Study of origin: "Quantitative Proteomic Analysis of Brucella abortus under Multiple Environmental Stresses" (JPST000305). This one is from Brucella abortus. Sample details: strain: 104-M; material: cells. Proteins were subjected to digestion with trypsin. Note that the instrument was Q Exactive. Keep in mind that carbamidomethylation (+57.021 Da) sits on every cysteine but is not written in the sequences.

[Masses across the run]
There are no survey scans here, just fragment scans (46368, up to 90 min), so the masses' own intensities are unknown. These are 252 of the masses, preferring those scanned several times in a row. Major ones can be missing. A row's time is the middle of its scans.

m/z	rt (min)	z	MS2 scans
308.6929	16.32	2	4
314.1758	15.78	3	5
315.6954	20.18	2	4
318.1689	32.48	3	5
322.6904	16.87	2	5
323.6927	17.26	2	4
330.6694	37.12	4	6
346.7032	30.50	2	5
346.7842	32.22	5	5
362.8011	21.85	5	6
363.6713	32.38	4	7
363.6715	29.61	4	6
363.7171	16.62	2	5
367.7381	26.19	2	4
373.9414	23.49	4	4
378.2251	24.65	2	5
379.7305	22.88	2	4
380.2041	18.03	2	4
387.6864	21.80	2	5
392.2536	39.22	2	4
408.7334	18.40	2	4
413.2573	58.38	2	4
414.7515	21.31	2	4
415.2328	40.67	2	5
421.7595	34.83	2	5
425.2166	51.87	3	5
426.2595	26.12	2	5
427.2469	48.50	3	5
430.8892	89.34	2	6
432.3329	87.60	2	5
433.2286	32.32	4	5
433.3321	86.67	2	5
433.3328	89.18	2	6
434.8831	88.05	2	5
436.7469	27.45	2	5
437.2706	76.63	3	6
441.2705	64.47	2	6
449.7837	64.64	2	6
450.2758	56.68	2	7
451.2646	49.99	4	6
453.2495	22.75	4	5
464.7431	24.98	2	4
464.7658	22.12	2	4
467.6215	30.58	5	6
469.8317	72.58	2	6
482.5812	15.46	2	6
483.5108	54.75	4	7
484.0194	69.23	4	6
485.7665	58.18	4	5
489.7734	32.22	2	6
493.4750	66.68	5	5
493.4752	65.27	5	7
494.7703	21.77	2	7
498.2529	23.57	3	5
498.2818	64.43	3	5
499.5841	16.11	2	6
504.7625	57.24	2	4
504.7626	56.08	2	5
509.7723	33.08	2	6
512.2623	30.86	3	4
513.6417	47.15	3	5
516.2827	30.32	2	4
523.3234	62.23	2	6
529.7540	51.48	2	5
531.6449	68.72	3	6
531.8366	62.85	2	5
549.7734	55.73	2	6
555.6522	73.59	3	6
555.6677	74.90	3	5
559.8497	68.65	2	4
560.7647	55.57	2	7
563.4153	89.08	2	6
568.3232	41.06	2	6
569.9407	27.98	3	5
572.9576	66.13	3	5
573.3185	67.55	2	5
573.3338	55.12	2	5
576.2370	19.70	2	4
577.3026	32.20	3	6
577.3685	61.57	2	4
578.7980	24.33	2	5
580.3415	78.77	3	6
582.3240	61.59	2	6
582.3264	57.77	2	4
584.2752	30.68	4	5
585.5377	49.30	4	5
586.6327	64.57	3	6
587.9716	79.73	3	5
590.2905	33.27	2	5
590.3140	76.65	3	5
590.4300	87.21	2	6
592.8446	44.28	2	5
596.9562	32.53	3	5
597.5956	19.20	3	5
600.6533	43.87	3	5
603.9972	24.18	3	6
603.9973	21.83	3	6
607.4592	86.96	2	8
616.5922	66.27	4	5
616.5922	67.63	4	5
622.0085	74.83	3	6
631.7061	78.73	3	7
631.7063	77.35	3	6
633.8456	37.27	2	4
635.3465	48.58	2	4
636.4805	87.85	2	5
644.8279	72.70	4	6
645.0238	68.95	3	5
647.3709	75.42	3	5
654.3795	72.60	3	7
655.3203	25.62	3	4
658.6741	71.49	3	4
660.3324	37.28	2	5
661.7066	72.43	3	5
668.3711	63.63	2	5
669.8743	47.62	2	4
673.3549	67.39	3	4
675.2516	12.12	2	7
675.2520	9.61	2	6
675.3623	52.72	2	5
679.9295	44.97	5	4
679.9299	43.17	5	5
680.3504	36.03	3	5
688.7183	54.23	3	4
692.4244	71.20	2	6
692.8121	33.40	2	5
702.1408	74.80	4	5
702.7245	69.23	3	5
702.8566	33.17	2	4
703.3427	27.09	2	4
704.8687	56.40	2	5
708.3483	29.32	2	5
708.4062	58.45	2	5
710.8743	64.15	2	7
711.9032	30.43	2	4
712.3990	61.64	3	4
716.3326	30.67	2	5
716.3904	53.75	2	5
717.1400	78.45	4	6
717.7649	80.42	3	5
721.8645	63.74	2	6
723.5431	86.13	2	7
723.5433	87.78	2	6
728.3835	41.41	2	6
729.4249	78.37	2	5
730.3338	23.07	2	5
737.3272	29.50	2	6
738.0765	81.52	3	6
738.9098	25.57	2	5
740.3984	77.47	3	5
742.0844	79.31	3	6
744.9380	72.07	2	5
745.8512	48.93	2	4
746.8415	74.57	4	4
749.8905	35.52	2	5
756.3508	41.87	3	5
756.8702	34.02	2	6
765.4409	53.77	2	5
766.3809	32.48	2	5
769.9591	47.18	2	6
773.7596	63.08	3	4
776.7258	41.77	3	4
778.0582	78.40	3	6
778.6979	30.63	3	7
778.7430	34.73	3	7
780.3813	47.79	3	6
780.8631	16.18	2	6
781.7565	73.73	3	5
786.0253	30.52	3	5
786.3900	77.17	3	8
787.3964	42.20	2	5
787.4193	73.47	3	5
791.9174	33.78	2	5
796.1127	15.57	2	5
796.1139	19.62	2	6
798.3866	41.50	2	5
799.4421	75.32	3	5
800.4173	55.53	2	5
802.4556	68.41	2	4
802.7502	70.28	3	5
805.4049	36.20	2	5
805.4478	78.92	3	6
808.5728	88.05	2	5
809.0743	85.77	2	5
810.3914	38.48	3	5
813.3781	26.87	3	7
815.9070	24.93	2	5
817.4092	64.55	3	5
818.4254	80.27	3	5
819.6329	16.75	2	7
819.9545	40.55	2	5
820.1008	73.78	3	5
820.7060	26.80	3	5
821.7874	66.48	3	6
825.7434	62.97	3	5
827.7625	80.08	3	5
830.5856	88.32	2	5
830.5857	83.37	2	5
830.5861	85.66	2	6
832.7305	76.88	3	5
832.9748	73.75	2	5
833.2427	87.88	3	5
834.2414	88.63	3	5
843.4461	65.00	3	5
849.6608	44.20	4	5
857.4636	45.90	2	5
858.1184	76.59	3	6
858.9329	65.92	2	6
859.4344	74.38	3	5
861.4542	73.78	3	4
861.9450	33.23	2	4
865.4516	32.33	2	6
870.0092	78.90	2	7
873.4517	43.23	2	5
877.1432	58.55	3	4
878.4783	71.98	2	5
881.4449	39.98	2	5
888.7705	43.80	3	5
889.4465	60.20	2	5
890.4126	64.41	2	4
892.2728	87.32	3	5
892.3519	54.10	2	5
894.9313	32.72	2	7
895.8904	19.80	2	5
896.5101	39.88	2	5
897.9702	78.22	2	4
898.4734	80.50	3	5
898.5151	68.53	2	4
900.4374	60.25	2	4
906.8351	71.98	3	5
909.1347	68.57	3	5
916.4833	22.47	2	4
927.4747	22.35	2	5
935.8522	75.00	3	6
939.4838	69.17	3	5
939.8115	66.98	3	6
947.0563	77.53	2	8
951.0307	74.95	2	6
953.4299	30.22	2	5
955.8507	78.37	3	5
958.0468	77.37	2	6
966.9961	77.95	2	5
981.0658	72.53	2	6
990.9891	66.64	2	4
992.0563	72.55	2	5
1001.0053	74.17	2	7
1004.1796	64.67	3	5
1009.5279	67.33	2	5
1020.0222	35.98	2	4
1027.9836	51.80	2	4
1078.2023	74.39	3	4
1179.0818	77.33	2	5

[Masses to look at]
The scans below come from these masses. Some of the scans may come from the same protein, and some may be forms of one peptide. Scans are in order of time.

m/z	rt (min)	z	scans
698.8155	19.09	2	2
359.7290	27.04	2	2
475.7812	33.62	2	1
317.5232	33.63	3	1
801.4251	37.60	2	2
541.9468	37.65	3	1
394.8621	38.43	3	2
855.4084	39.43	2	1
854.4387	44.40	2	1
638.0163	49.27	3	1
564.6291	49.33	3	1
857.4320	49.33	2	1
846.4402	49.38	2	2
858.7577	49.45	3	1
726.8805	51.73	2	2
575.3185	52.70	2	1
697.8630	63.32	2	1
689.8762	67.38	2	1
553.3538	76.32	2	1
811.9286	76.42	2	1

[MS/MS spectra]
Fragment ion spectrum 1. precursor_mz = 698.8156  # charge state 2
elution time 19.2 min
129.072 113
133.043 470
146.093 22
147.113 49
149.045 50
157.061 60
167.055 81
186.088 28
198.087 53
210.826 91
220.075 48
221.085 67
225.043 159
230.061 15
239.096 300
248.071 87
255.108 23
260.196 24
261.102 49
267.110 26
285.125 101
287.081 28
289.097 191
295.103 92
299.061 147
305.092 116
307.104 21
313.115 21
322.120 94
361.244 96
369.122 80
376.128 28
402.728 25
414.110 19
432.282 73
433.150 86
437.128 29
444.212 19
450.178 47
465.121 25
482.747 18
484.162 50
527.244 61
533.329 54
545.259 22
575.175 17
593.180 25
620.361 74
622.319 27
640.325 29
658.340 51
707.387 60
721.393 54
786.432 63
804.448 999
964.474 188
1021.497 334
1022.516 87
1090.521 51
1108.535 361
Annotated peaks:
m/z 133.043: immonium C(cam)
m/z 147.113: y1
m/z 220.075: internal-CS-CO
m/z 230.061: internal-CS-H2O
m/z 248.071: internal-CS
m/z 260.196: y2
m/z 261.102: a3
m/z 287.081: internal-CSG-H2O
m/z 289.097: b3
m/z 305.092: internal-CSG
m/z 361.244: y3
m/z 376.128: b4
m/z 402.728: y8++
m/z 432.282: y4
m/z 433.150: b5
m/z 444.212: internal-PSSTA
m/z 465.121: internal-CSGC
m/z 482.747: y9++
m/z 533.329: y5
m/z 545.259: internal-PSSTAT
m/z 575.175: b6-H2O
m/z 593.180: b6
m/z 620.361: y6
m/z 707.387: y7
m/z 786.432: y8-H2O
m/z 804.448: y8
m/z 964.474: y9
m/z 1021.497: y10
m/z 1090.521: y11-H2O
m/z 1108.535: y11
Best hit: GACSGCPSSTATLK
Certainty: very high
Source protein: NifU-related protein (BruAb1_0137, Q57FN4)

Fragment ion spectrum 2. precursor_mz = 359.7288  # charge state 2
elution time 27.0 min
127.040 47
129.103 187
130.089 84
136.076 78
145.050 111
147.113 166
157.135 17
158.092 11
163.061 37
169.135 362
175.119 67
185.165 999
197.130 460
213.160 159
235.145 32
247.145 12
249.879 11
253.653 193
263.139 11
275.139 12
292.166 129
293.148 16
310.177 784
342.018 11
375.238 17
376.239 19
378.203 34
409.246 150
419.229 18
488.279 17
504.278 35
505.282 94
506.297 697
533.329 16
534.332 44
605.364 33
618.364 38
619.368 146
Annotated peaks: none
Best hit: unassigned

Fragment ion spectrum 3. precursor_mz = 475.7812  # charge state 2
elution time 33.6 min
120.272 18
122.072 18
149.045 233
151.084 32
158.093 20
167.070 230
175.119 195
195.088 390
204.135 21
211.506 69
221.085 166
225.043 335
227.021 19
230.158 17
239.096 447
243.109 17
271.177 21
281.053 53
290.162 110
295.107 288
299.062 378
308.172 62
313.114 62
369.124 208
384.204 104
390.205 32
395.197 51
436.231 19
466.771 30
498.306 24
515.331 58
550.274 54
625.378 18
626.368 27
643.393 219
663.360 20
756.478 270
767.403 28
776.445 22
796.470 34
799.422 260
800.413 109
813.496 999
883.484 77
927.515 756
Annotated peaks:
m/z 158.093: y1-NH3
m/z 175.119: y1
m/z 195.088: b2
m/z 271.177: y2-NH3
m/z 290.162: b3-H2O
m/z 308.172: b3
m/z 436.231: b4
m/z 466.771: precursor-H2O++
m/z 498.306: y4-NH3
m/z 515.331: y4
m/z 550.274: b5
m/z 626.368: y5-NH3
m/z 643.393: y5
m/z 663.360: b6
m/z 756.478: y6
m/z 776.445: b7
m/z 796.470: y7-NH3
m/z 813.496: y7
Best hit: HGIQNLLR
Certainty: very high
Source protein: NifU-related protein (BruAb1_0137, Q57FN4)

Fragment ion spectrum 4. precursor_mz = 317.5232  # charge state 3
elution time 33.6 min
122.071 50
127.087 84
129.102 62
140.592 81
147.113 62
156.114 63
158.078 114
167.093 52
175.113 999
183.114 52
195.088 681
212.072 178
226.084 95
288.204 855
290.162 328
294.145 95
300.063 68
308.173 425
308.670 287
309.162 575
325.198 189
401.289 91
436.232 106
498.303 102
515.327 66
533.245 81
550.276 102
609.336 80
The same neutral mass as scan 3, in a different charge state and at about the same time. The peaks in common include scan 3's b2, b3, b4, b5 and y4.
Annotated peaks:
m/z 167.093: a2
m/z 195.088: b2
m/z 288.204: y2
m/z 290.162: b3-H2O
m/z 308.173: b3
m/z 401.289: y3
m/z 436.232: b4
m/z 498.303: y4-NH3
m/z 515.327: y4
m/z 533.245: b5-NH3
m/z 550.276: b5
Best hit: HGIQNLLR
Certainty: very high
Source protein: NifU-related protein (BruAb1_0137, Q57FN4)

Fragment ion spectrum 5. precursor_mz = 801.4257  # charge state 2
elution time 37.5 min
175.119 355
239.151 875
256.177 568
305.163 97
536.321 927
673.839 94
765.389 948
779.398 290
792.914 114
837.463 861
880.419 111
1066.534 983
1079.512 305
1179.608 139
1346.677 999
Annotated peaks:
m/z 175.119: y1
m/z 239.151: b2-NH3
m/z 256.177: b2
m/z 305.163: y2-NH3
m/z 536.321: y4
m/z 673.839: y13++
m/z 765.389: y7
m/z 792.914: precursor-NH3++
m/z 837.463: b8
m/z 880.419: y8
m/z 1066.534: b11
m/z 1079.512: y10
m/z 1179.608: b12
m/z 1346.677: y13
Best hit: VRPAVAQDGGDITFR
Certainty: very high
Source protein: NifU-related protein (BruAb1_0137, Q57FN4)

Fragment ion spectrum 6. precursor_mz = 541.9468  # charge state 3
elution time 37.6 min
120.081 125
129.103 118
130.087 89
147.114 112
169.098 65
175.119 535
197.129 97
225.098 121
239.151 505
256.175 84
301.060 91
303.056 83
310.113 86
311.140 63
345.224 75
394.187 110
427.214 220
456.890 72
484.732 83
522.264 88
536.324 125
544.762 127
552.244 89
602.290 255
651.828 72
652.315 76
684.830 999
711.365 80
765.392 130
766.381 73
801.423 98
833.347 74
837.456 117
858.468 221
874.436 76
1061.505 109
Annotated peaks:
m/z 120.081: immonium F
m/z 169.098: internal-PA
m/z 175.119: y1
m/z 239.151: b2-NH3
m/z 256.175: b2
m/z 394.187: y7++
m/z 456.890: y13+++
m/z 536.324: y4
m/z 544.762: b11++
m/z 651.828: b13++
m/z 684.830: y13++
m/z 837.456: b8
Best hit: VRPAVAQDGGDITFR with a sodium ion in place of a proton (+21.982 Da) (unlocalised)
Certainty: low
Source protein: NifU-related protein (BruAb1_0137, Q57FN4), if the peptide is right

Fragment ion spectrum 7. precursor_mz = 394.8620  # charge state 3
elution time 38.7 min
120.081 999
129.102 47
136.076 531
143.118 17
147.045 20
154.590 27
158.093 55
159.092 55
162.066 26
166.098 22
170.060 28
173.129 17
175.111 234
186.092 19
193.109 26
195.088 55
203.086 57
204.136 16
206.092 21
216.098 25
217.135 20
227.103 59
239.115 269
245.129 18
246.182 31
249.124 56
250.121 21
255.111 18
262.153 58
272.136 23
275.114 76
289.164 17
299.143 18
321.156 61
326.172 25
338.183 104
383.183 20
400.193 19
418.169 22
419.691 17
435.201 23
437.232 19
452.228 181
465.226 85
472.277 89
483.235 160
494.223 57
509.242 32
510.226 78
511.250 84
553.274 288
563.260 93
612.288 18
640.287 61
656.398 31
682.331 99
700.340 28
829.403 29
Annotated peaks: none
Best hit: unassigned

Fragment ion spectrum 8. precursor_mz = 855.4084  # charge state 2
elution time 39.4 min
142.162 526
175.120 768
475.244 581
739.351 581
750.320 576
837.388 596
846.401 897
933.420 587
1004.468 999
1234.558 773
Annotated peaks:
m/z 175.120: y1
m/z 475.244: y3
m/z 739.351: y5
m/z 846.401: precursor-H2O++
m/z 933.420: y7
m/z 1004.468: y8
m/z 1234.558: y10
Best hit: QFSLTEAGHTYYHR
Certainty: high
Source protein: Transcriptional regulator, LysR family (BruAb2_0097, Q579Y6)

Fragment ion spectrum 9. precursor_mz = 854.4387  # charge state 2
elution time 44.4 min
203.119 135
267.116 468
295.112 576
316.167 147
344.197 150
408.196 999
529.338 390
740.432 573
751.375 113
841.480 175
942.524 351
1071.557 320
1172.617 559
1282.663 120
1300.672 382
Annotated peaks:
m/z 267.116: a2
m/z 295.112: b2
m/z 344.197: b3-CH4SO
m/z 408.196: b3
m/z 529.338: y5
m/z 740.432: y7
m/z 841.480: y8
m/z 942.524: y9
m/z 1172.617: y11
m/z 1282.663: y12-H2O
m/z 1300.672: y12
Best hit: M[+15.9949]FIQTETTPNPATLK
Certainty: very high
Source protein: NifU-related protein (BruAb1_0137, Q57FN4)

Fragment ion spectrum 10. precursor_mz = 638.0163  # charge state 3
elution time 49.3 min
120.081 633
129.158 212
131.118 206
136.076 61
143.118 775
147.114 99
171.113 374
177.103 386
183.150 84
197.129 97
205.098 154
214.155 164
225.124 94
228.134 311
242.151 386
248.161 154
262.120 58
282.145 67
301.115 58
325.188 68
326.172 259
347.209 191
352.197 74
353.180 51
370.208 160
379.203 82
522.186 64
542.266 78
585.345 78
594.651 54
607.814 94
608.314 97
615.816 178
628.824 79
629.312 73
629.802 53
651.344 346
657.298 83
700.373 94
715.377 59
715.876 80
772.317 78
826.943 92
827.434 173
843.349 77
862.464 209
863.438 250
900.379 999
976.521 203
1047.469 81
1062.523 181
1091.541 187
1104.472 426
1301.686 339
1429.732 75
Annotated peaks:
m/z 136.076: immonium Y
m/z 147.114: y1
m/z 214.155: a2
m/z 225.124: b2-NH3
m/z 242.151: b2
m/z 326.172: internal-PLD
m/z 352.197: b3-H2O
m/z 353.180: b3-NH3
m/z 370.208: b3
m/z 585.345: y5
m/z 651.344: y11++
m/z 700.373: y6
m/z 715.377: y13++
m/z 715.876: y13++ 13C
m/z 826.943: y15-H2O++
m/z 827.434: y15-NH3++
m/z 863.438: y7
m/z 976.521: y8
m/z 1091.541: y9
m/z 1301.686: y11
m/z 1429.732: y13
Best hit: IQQIGAPLDLYDRPANK
Certainty: very high
Source protein: Putative ATP-binding protein BruAb2_0487 (BruAb2_0487, Q578M5)

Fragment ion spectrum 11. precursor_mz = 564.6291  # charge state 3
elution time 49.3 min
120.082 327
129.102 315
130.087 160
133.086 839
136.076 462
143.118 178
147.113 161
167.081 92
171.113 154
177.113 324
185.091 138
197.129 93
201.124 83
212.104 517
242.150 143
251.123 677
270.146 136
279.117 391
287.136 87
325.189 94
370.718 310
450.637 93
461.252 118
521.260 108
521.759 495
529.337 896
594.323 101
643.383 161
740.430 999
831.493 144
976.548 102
Relative to scan 9, the neutral mass is about 16.00 Da lighter. Shared peaks include scan 9's y5 and y7. Shifted by that mass: scan 9's b2 to 279.117.
Annotated peaks:
m/z 120.082: immonium F
m/z 129.102: y1-H2O
m/z 130.087: y1-NH3
m/z 147.113: y1
m/z 212.104: internal-PN
m/z 242.150: internal-IQ
m/z 251.123: a2
m/z 270.146: internal-PAT
m/z 279.117: b2
m/z 370.718: y7++
m/z 529.337: y5
m/z 594.323: internal-PNPATL
m/z 643.383: y6
m/z 740.430: y7
Best hit: MFIQTETTPNPATLK
Certainty: high
Source protein: NifU-related protein (BruAb1_0137, Q57FN4)

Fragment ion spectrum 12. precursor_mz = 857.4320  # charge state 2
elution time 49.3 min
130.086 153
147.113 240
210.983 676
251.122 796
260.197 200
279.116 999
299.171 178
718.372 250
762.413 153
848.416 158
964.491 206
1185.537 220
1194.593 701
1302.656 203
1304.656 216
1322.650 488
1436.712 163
Annotated peaks: none
Best hit: not identified

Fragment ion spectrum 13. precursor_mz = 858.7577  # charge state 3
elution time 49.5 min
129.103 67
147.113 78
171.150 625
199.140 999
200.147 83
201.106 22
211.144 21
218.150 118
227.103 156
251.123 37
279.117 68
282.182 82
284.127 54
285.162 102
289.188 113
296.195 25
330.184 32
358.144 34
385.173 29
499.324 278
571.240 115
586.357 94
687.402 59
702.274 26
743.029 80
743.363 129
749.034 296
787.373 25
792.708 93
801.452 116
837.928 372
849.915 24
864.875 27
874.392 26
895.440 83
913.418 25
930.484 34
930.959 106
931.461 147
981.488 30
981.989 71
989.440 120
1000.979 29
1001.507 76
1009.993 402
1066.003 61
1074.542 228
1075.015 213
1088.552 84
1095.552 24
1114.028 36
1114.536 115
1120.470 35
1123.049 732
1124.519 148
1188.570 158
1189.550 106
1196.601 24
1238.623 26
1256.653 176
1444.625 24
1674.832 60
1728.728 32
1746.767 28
Annotated peaks:
m/z 129.103: y1-H2O
m/z 147.113: y1
m/z 171.150: a2
m/z 211.144: internal-PL
m/z 218.150: y2
m/z 227.103: internal-PE
m/z 282.182: internal-PLA
m/z 284.127: internal-PEG
m/z 289.188: y3
m/z 330.184: b3
m/z 358.144: internal-MPE
m/z 385.173: internal-PEGT
m/z 499.324: y5
m/z 571.240: internal-PEGTAD
m/z 586.357: y6
m/z 687.402: y7
m/z 749.034: y22+++
m/z 787.373: b15++
m/z 792.708: y23+++
m/z 801.452: y8
m/z 837.928: y16++
m/z 895.440: y17++
m/z 930.484: y9
m/z 930.959: y18++
m/z 931.461: y18++ 13C
m/z 981.488: y19++
m/z 1000.979: y20-H2O++
m/z 1009.993: y20++
m/z 1066.003: y21-NH3++
m/z 1088.552: y11
m/z 1114.028: y22-H2O++
m/z 1114.536: y22-NH3++
m/z 1123.049: y22++
m/z 1188.570: y23++
m/z 1238.623: y13-H2O
m/z 1256.653: y13
m/z 1674.832: y16
Best hit: VVMPEGTADFRDPASAENTSPLAAK
Certainty: very high
Source protein: NifU-related protein (BruAb1_0137, Q57FN4)

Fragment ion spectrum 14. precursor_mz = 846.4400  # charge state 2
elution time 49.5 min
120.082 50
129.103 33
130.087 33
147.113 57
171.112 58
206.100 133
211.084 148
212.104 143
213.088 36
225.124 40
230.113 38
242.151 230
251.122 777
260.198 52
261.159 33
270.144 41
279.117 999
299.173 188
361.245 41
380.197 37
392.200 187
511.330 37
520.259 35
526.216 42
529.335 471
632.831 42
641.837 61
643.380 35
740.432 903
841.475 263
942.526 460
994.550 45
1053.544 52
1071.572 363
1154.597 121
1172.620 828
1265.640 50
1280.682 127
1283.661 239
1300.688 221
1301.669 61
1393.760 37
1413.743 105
The same neutral mass as scan 11, at another charge and at about the same time. Recurring here: that scan's b2, y1, y5, y6 and y7.
Annotated peaks:
m/z 120.082: immonium F
m/z 129.103: y1-H2O
m/z 130.087: y1-NH3
m/z 147.113: y1
m/z 212.104: internal-PN
m/z 230.113: internal-QT
m/z 242.151: internal-IQ
m/z 251.122: a2
m/z 260.198: y2
m/z 261.159: internal-FI
m/z 270.144: internal-PAT
m/z 279.117: b2
m/z 361.245: y3
m/z 380.197: internal-PNPA
m/z 392.200: b3
m/z 511.330: y5-H2O
m/z 520.259: b4
m/z 529.335: y5
m/z 641.837: y12-H2O++
m/z 643.380: y6
m/z 740.432: y7
m/z 841.475: y8
m/z 942.526: y9
m/z 1071.572: y10
m/z 1154.597: y11-H2O
m/z 1172.620: y11
m/z 1283.661: y12-NH3
m/z 1300.688: y12
Best hit: MFIQTETTPNPATLK
Certainty: very high
Source protein: NifU-related protein (BruAb1_0137, Q57FN4)

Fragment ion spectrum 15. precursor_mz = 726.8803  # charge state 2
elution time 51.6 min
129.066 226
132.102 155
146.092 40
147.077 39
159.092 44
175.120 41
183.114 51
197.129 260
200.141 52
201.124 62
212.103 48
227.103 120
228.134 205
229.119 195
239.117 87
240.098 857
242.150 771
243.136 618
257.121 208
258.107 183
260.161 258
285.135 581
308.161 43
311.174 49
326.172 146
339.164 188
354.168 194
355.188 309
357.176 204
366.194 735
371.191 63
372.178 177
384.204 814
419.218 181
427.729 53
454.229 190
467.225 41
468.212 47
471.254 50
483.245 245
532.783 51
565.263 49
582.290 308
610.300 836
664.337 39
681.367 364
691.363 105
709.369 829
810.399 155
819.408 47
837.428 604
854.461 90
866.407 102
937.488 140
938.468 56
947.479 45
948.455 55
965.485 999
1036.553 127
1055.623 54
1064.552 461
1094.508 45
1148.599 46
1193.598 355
Annotated peaks:
m/z 132.102: y1
m/z 197.129: internal-VP
m/z 200.141: internal-VQ-CO
m/z 201.124: internal-EV-CO
m/z 227.103: internal-PE
m/z 228.134: internal-VQ
m/z 229.119: internal-EV
m/z 240.098: internal-EQ-H2O
m/z 242.150: y2-H2O
m/z 243.136: y2-NH3
m/z 258.107: internal-EQ
m/z 260.161: y2
m/z 285.135: b2
m/z 308.161: internal-VPE-H2O
m/z 326.172: internal-VPE
m/z 339.164: internal-EVQ-H2O
m/z 355.188: b6++
m/z 357.176: internal-EVQ
m/z 366.194: b3-H2O
m/z 371.191: y3-H2O
m/z 372.178: y3-NH3
m/z 384.204: b3
m/z 419.218: b7++
m/z 454.229: internal-PEVQ
m/z 483.245: b8++
m/z 532.783: b9++
m/z 582.290: internal-PEVQQ
m/z 610.300: b5
m/z 691.363: b6-H2O
m/z 709.369: b6
m/z 837.428: b7
m/z 937.488: a8
m/z 947.479: b8-H2O
m/z 948.455: b8-NH3
m/z 965.485: b8
m/z 1036.553: a9
m/z 1064.552: b9
m/z 1193.598: b10
Best hit: HFVPEVQQVEQI
Certainty: very high
Source protein: NifU-related protein (BruAb1_0137, Q57FN4)

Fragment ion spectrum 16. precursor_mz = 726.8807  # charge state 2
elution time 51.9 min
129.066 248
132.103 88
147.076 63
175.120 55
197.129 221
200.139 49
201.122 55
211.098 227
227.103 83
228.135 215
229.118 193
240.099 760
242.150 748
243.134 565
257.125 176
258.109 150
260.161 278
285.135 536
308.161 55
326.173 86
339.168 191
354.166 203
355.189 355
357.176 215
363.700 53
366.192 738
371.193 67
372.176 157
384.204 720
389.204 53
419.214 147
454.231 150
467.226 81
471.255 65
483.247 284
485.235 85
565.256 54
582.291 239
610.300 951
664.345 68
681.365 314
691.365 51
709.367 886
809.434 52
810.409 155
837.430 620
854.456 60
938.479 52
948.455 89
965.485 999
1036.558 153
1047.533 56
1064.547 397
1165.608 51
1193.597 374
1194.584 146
The same precursor as scan 15 and at about the same time. The peaks in common include scan 15's b7, b7++, b8, b8++, b9, b10, y1 and y2.
Annotated peaks:
m/z 132.103: y1
m/z 197.129: internal-VP
m/z 200.139: internal-VQ-CO
m/z 201.122: internal-EV-CO
m/z 227.103: internal-PE
m/z 228.135: internal-VQ
m/z 229.118: internal-EV
m/z 240.099: internal-EQ-H2O
m/z 242.150: y2-H2O
m/z 243.134: y2-NH3
m/z 257.125: internal-QQ
m/z 258.109: internal-EQ
m/z 260.161: y2
m/z 285.135: b2
m/z 308.161: internal-VPE-H2O
m/z 326.173: internal-VPE
m/z 339.168: internal-EVQ-H2O
m/z 355.189: b6++
m/z 357.176: internal-EVQ
m/z 366.192: b3-H2O
m/z 371.193: y3-H2O
m/z 372.176: y3-NH3
m/z 384.204: b3
m/z 389.204: y3
m/z 419.214: b7++
m/z 454.231: internal-PEVQ
m/z 483.247: b8++
m/z 485.235: internal-EVQQ
m/z 582.291: internal-PEVQQ
m/z 610.300: b5
m/z 709.367: b6
m/z 809.434: a7
m/z 837.430: b7
m/z 948.455: b8-NH3
m/z 965.485: b8
m/z 1036.558: a9
m/z 1047.533: b9-NH3
m/z 1064.547: b9
m/z 1165.608: a10
m/z 1193.597: b10
Best hit: HFVPEVQQVEQI
Certainty: very high
Source protein: NifU-related protein (BruAb1_0137, Q57FN4)

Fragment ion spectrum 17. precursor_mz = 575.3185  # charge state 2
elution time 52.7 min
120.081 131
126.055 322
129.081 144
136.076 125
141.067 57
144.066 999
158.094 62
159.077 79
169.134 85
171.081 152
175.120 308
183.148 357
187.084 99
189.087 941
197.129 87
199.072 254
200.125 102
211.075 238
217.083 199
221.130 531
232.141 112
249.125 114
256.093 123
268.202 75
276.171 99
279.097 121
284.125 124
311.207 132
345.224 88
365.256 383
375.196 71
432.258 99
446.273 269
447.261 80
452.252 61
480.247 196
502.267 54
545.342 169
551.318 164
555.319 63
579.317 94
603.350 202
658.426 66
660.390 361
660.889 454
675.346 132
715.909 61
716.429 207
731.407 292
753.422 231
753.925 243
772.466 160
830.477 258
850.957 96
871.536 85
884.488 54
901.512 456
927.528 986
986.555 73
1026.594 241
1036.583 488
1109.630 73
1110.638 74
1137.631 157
Annotated peaks:
m/z 120.081: immonium F
m/z 158.094: y1-NH3
m/z 175.120: y1
m/z 221.130: a2
m/z 249.125: b2
m/z 603.350: y5
m/z 716.429: y6
m/z 884.488: y8-NH3
m/z 901.512: y8
Best hit: TFGQLTVLDR
Certainty: high
Source protein: Putative ATP-binding protein BruAb2_0487 (BruAb2_0487, Q578M5)
Likely also present: YDVNLLAVSR, charge 2, m/z 575.32; its peaks: b2 279.097, y4 432.258, y5 545.342, y6 658.426, y7 772.466, y8 871.536

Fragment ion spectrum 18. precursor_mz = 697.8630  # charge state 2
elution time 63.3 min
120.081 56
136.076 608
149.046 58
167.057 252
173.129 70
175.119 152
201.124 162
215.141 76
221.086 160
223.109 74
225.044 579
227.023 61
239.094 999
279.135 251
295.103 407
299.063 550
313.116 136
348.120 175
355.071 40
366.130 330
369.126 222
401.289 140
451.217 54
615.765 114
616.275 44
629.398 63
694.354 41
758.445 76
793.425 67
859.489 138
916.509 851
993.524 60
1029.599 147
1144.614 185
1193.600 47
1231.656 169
Annotated peaks:
m/z 136.076: immonium Y
m/z 175.119: y1
m/z 223.109: a2
m/z 348.120: b3-H2O
m/z 366.130: b3
m/z 401.289: y3
m/z 629.398: y5
m/z 758.445: y6
m/z 859.489: y7
m/z 916.509: y8
m/z 1029.599: y9
m/z 1144.614: y10
m/z 1231.656: y11
Best hit: YSDIGTELDLLR
Certainty: very high
Source protein: Inositol monophosphatase family protein (BruAb2_0208, Q579N3)

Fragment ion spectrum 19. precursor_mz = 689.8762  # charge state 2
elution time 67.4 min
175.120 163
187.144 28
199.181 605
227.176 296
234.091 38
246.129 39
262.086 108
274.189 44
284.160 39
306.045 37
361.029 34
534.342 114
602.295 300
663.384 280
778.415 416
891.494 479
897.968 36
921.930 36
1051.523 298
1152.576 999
Annotated peaks:
m/z 175.120: y1
m/z 199.181: a2
m/z 227.176: b2
m/z 234.091: internal-TC-CO
m/z 262.086: internal-TC
m/z 274.189: y2
m/z 534.342: y4
m/z 663.384: y5
m/z 778.415: y6
m/z 891.494: y7
m/z 1051.523: y8
m/z 1152.576: y9
Best hit: LITCLDEFIVR
Certainty: very high
Source protein: Transcriptional regulator, LysR family (BruAb2_0097, Q579Y6)

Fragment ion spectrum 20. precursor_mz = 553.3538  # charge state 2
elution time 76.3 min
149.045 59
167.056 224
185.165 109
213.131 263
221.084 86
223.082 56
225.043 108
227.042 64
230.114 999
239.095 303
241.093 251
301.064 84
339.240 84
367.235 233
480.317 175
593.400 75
Annotated peaks: none
Best hit: unassigned

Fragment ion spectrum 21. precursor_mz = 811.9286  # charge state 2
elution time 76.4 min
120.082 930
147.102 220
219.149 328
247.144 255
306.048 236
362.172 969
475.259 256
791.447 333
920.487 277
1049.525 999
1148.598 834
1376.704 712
Annotated peaks:
m/z 120.082: immonium F
m/z 219.149: a2
m/z 247.144: b2
m/z 362.172: b3
m/z 475.259: b4
m/z 791.447: y7
m/z 920.487: y8
m/z 1049.525: y9
m/z 1148.598: y10
m/z 1376.704: y12
Best hit: FVDLVEEGFDLAIR
Certainty: high
Source protein: Transcriptional regulator, LysR family (BruAb2_0097, Q579Y6)

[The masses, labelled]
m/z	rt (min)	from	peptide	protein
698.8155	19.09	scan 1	GACSGCPSSTATLK	NifU-related protein (Q57FN4)
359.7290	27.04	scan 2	unknown	-
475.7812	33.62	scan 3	HGIQNLLR	NifU-related protein (Q57FN4)
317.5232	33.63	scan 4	HGIQNLLR	NifU-related protein (Q57FN4)
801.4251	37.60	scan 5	VRPAVAQDGGDITFR	NifU-related protein (Q57FN4)
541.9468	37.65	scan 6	VRPAVAQDGGDITFR plus a sodium ion in place of a proton (+21.982 Da), site not determined (only a guess)	NifU-related protein (Q57FN4), if the peptide is right
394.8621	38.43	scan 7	unknown	-
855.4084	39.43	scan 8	QFSLTEAGHTYYHR	Transcriptional regulator, LysR family (Q579Y6)
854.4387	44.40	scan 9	M[+15.9949]FIQTETTPNPATLK	NifU-related protein (Q57FN4)
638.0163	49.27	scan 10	IQQIGAPLDLYDRPANK	BruAb2_0487
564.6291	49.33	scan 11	MFIQTETTPNPATLK	NifU-related protein (Q57FN4)
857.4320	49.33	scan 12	unknown	-
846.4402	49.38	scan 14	MFIQTETTPNPATLK	NifU-related protein (Q57FN4)
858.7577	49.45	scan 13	VVMPEGTADFRDPASAENTSPLAAK	NifU-related protein (Q57FN4)
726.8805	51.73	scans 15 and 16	HFVPEVQQVEQI	NifU-related protein (Q57FN4)
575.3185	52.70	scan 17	TFGQLTVLDR	BruAb2_0487
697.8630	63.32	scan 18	YSDIGTELDLLR	Inositol monophosphatase family protein (Q579N3)
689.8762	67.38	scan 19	LITCLDEFIVR	Transcriptional regulator, LysR family (Q579Y6)
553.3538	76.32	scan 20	unknown	-
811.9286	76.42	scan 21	FVDLVEEGFDLAIR	Transcriptional regulator, LysR family (Q579Y6)

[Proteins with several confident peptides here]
- Scans 1, 3, 4, 5, 9, 11, 13, 14, 15 and 16: 6 peptides of NifU-related protein (BruAb1_0137, Q57FN4). These scans cover residues 1-15, 21-45, 130-144 and 157-190 of its 190 residues. Scan 6 may belong here too.
- Scans 8, 19 and 21: 3 peptides of Transcriptional regulator, LysR family (BruAb2_0097, Q579Y6). These scans cover residues 55-68, 131-144 and 254-264 of its 297 residues.
- Scans 10 and 17: 2 peptides of Putative ATP-binding protein BruAb2_0487 (BruAb2_0487, Q578M5). These scans cover residues 12-21 and 212-228 of its 350 residues.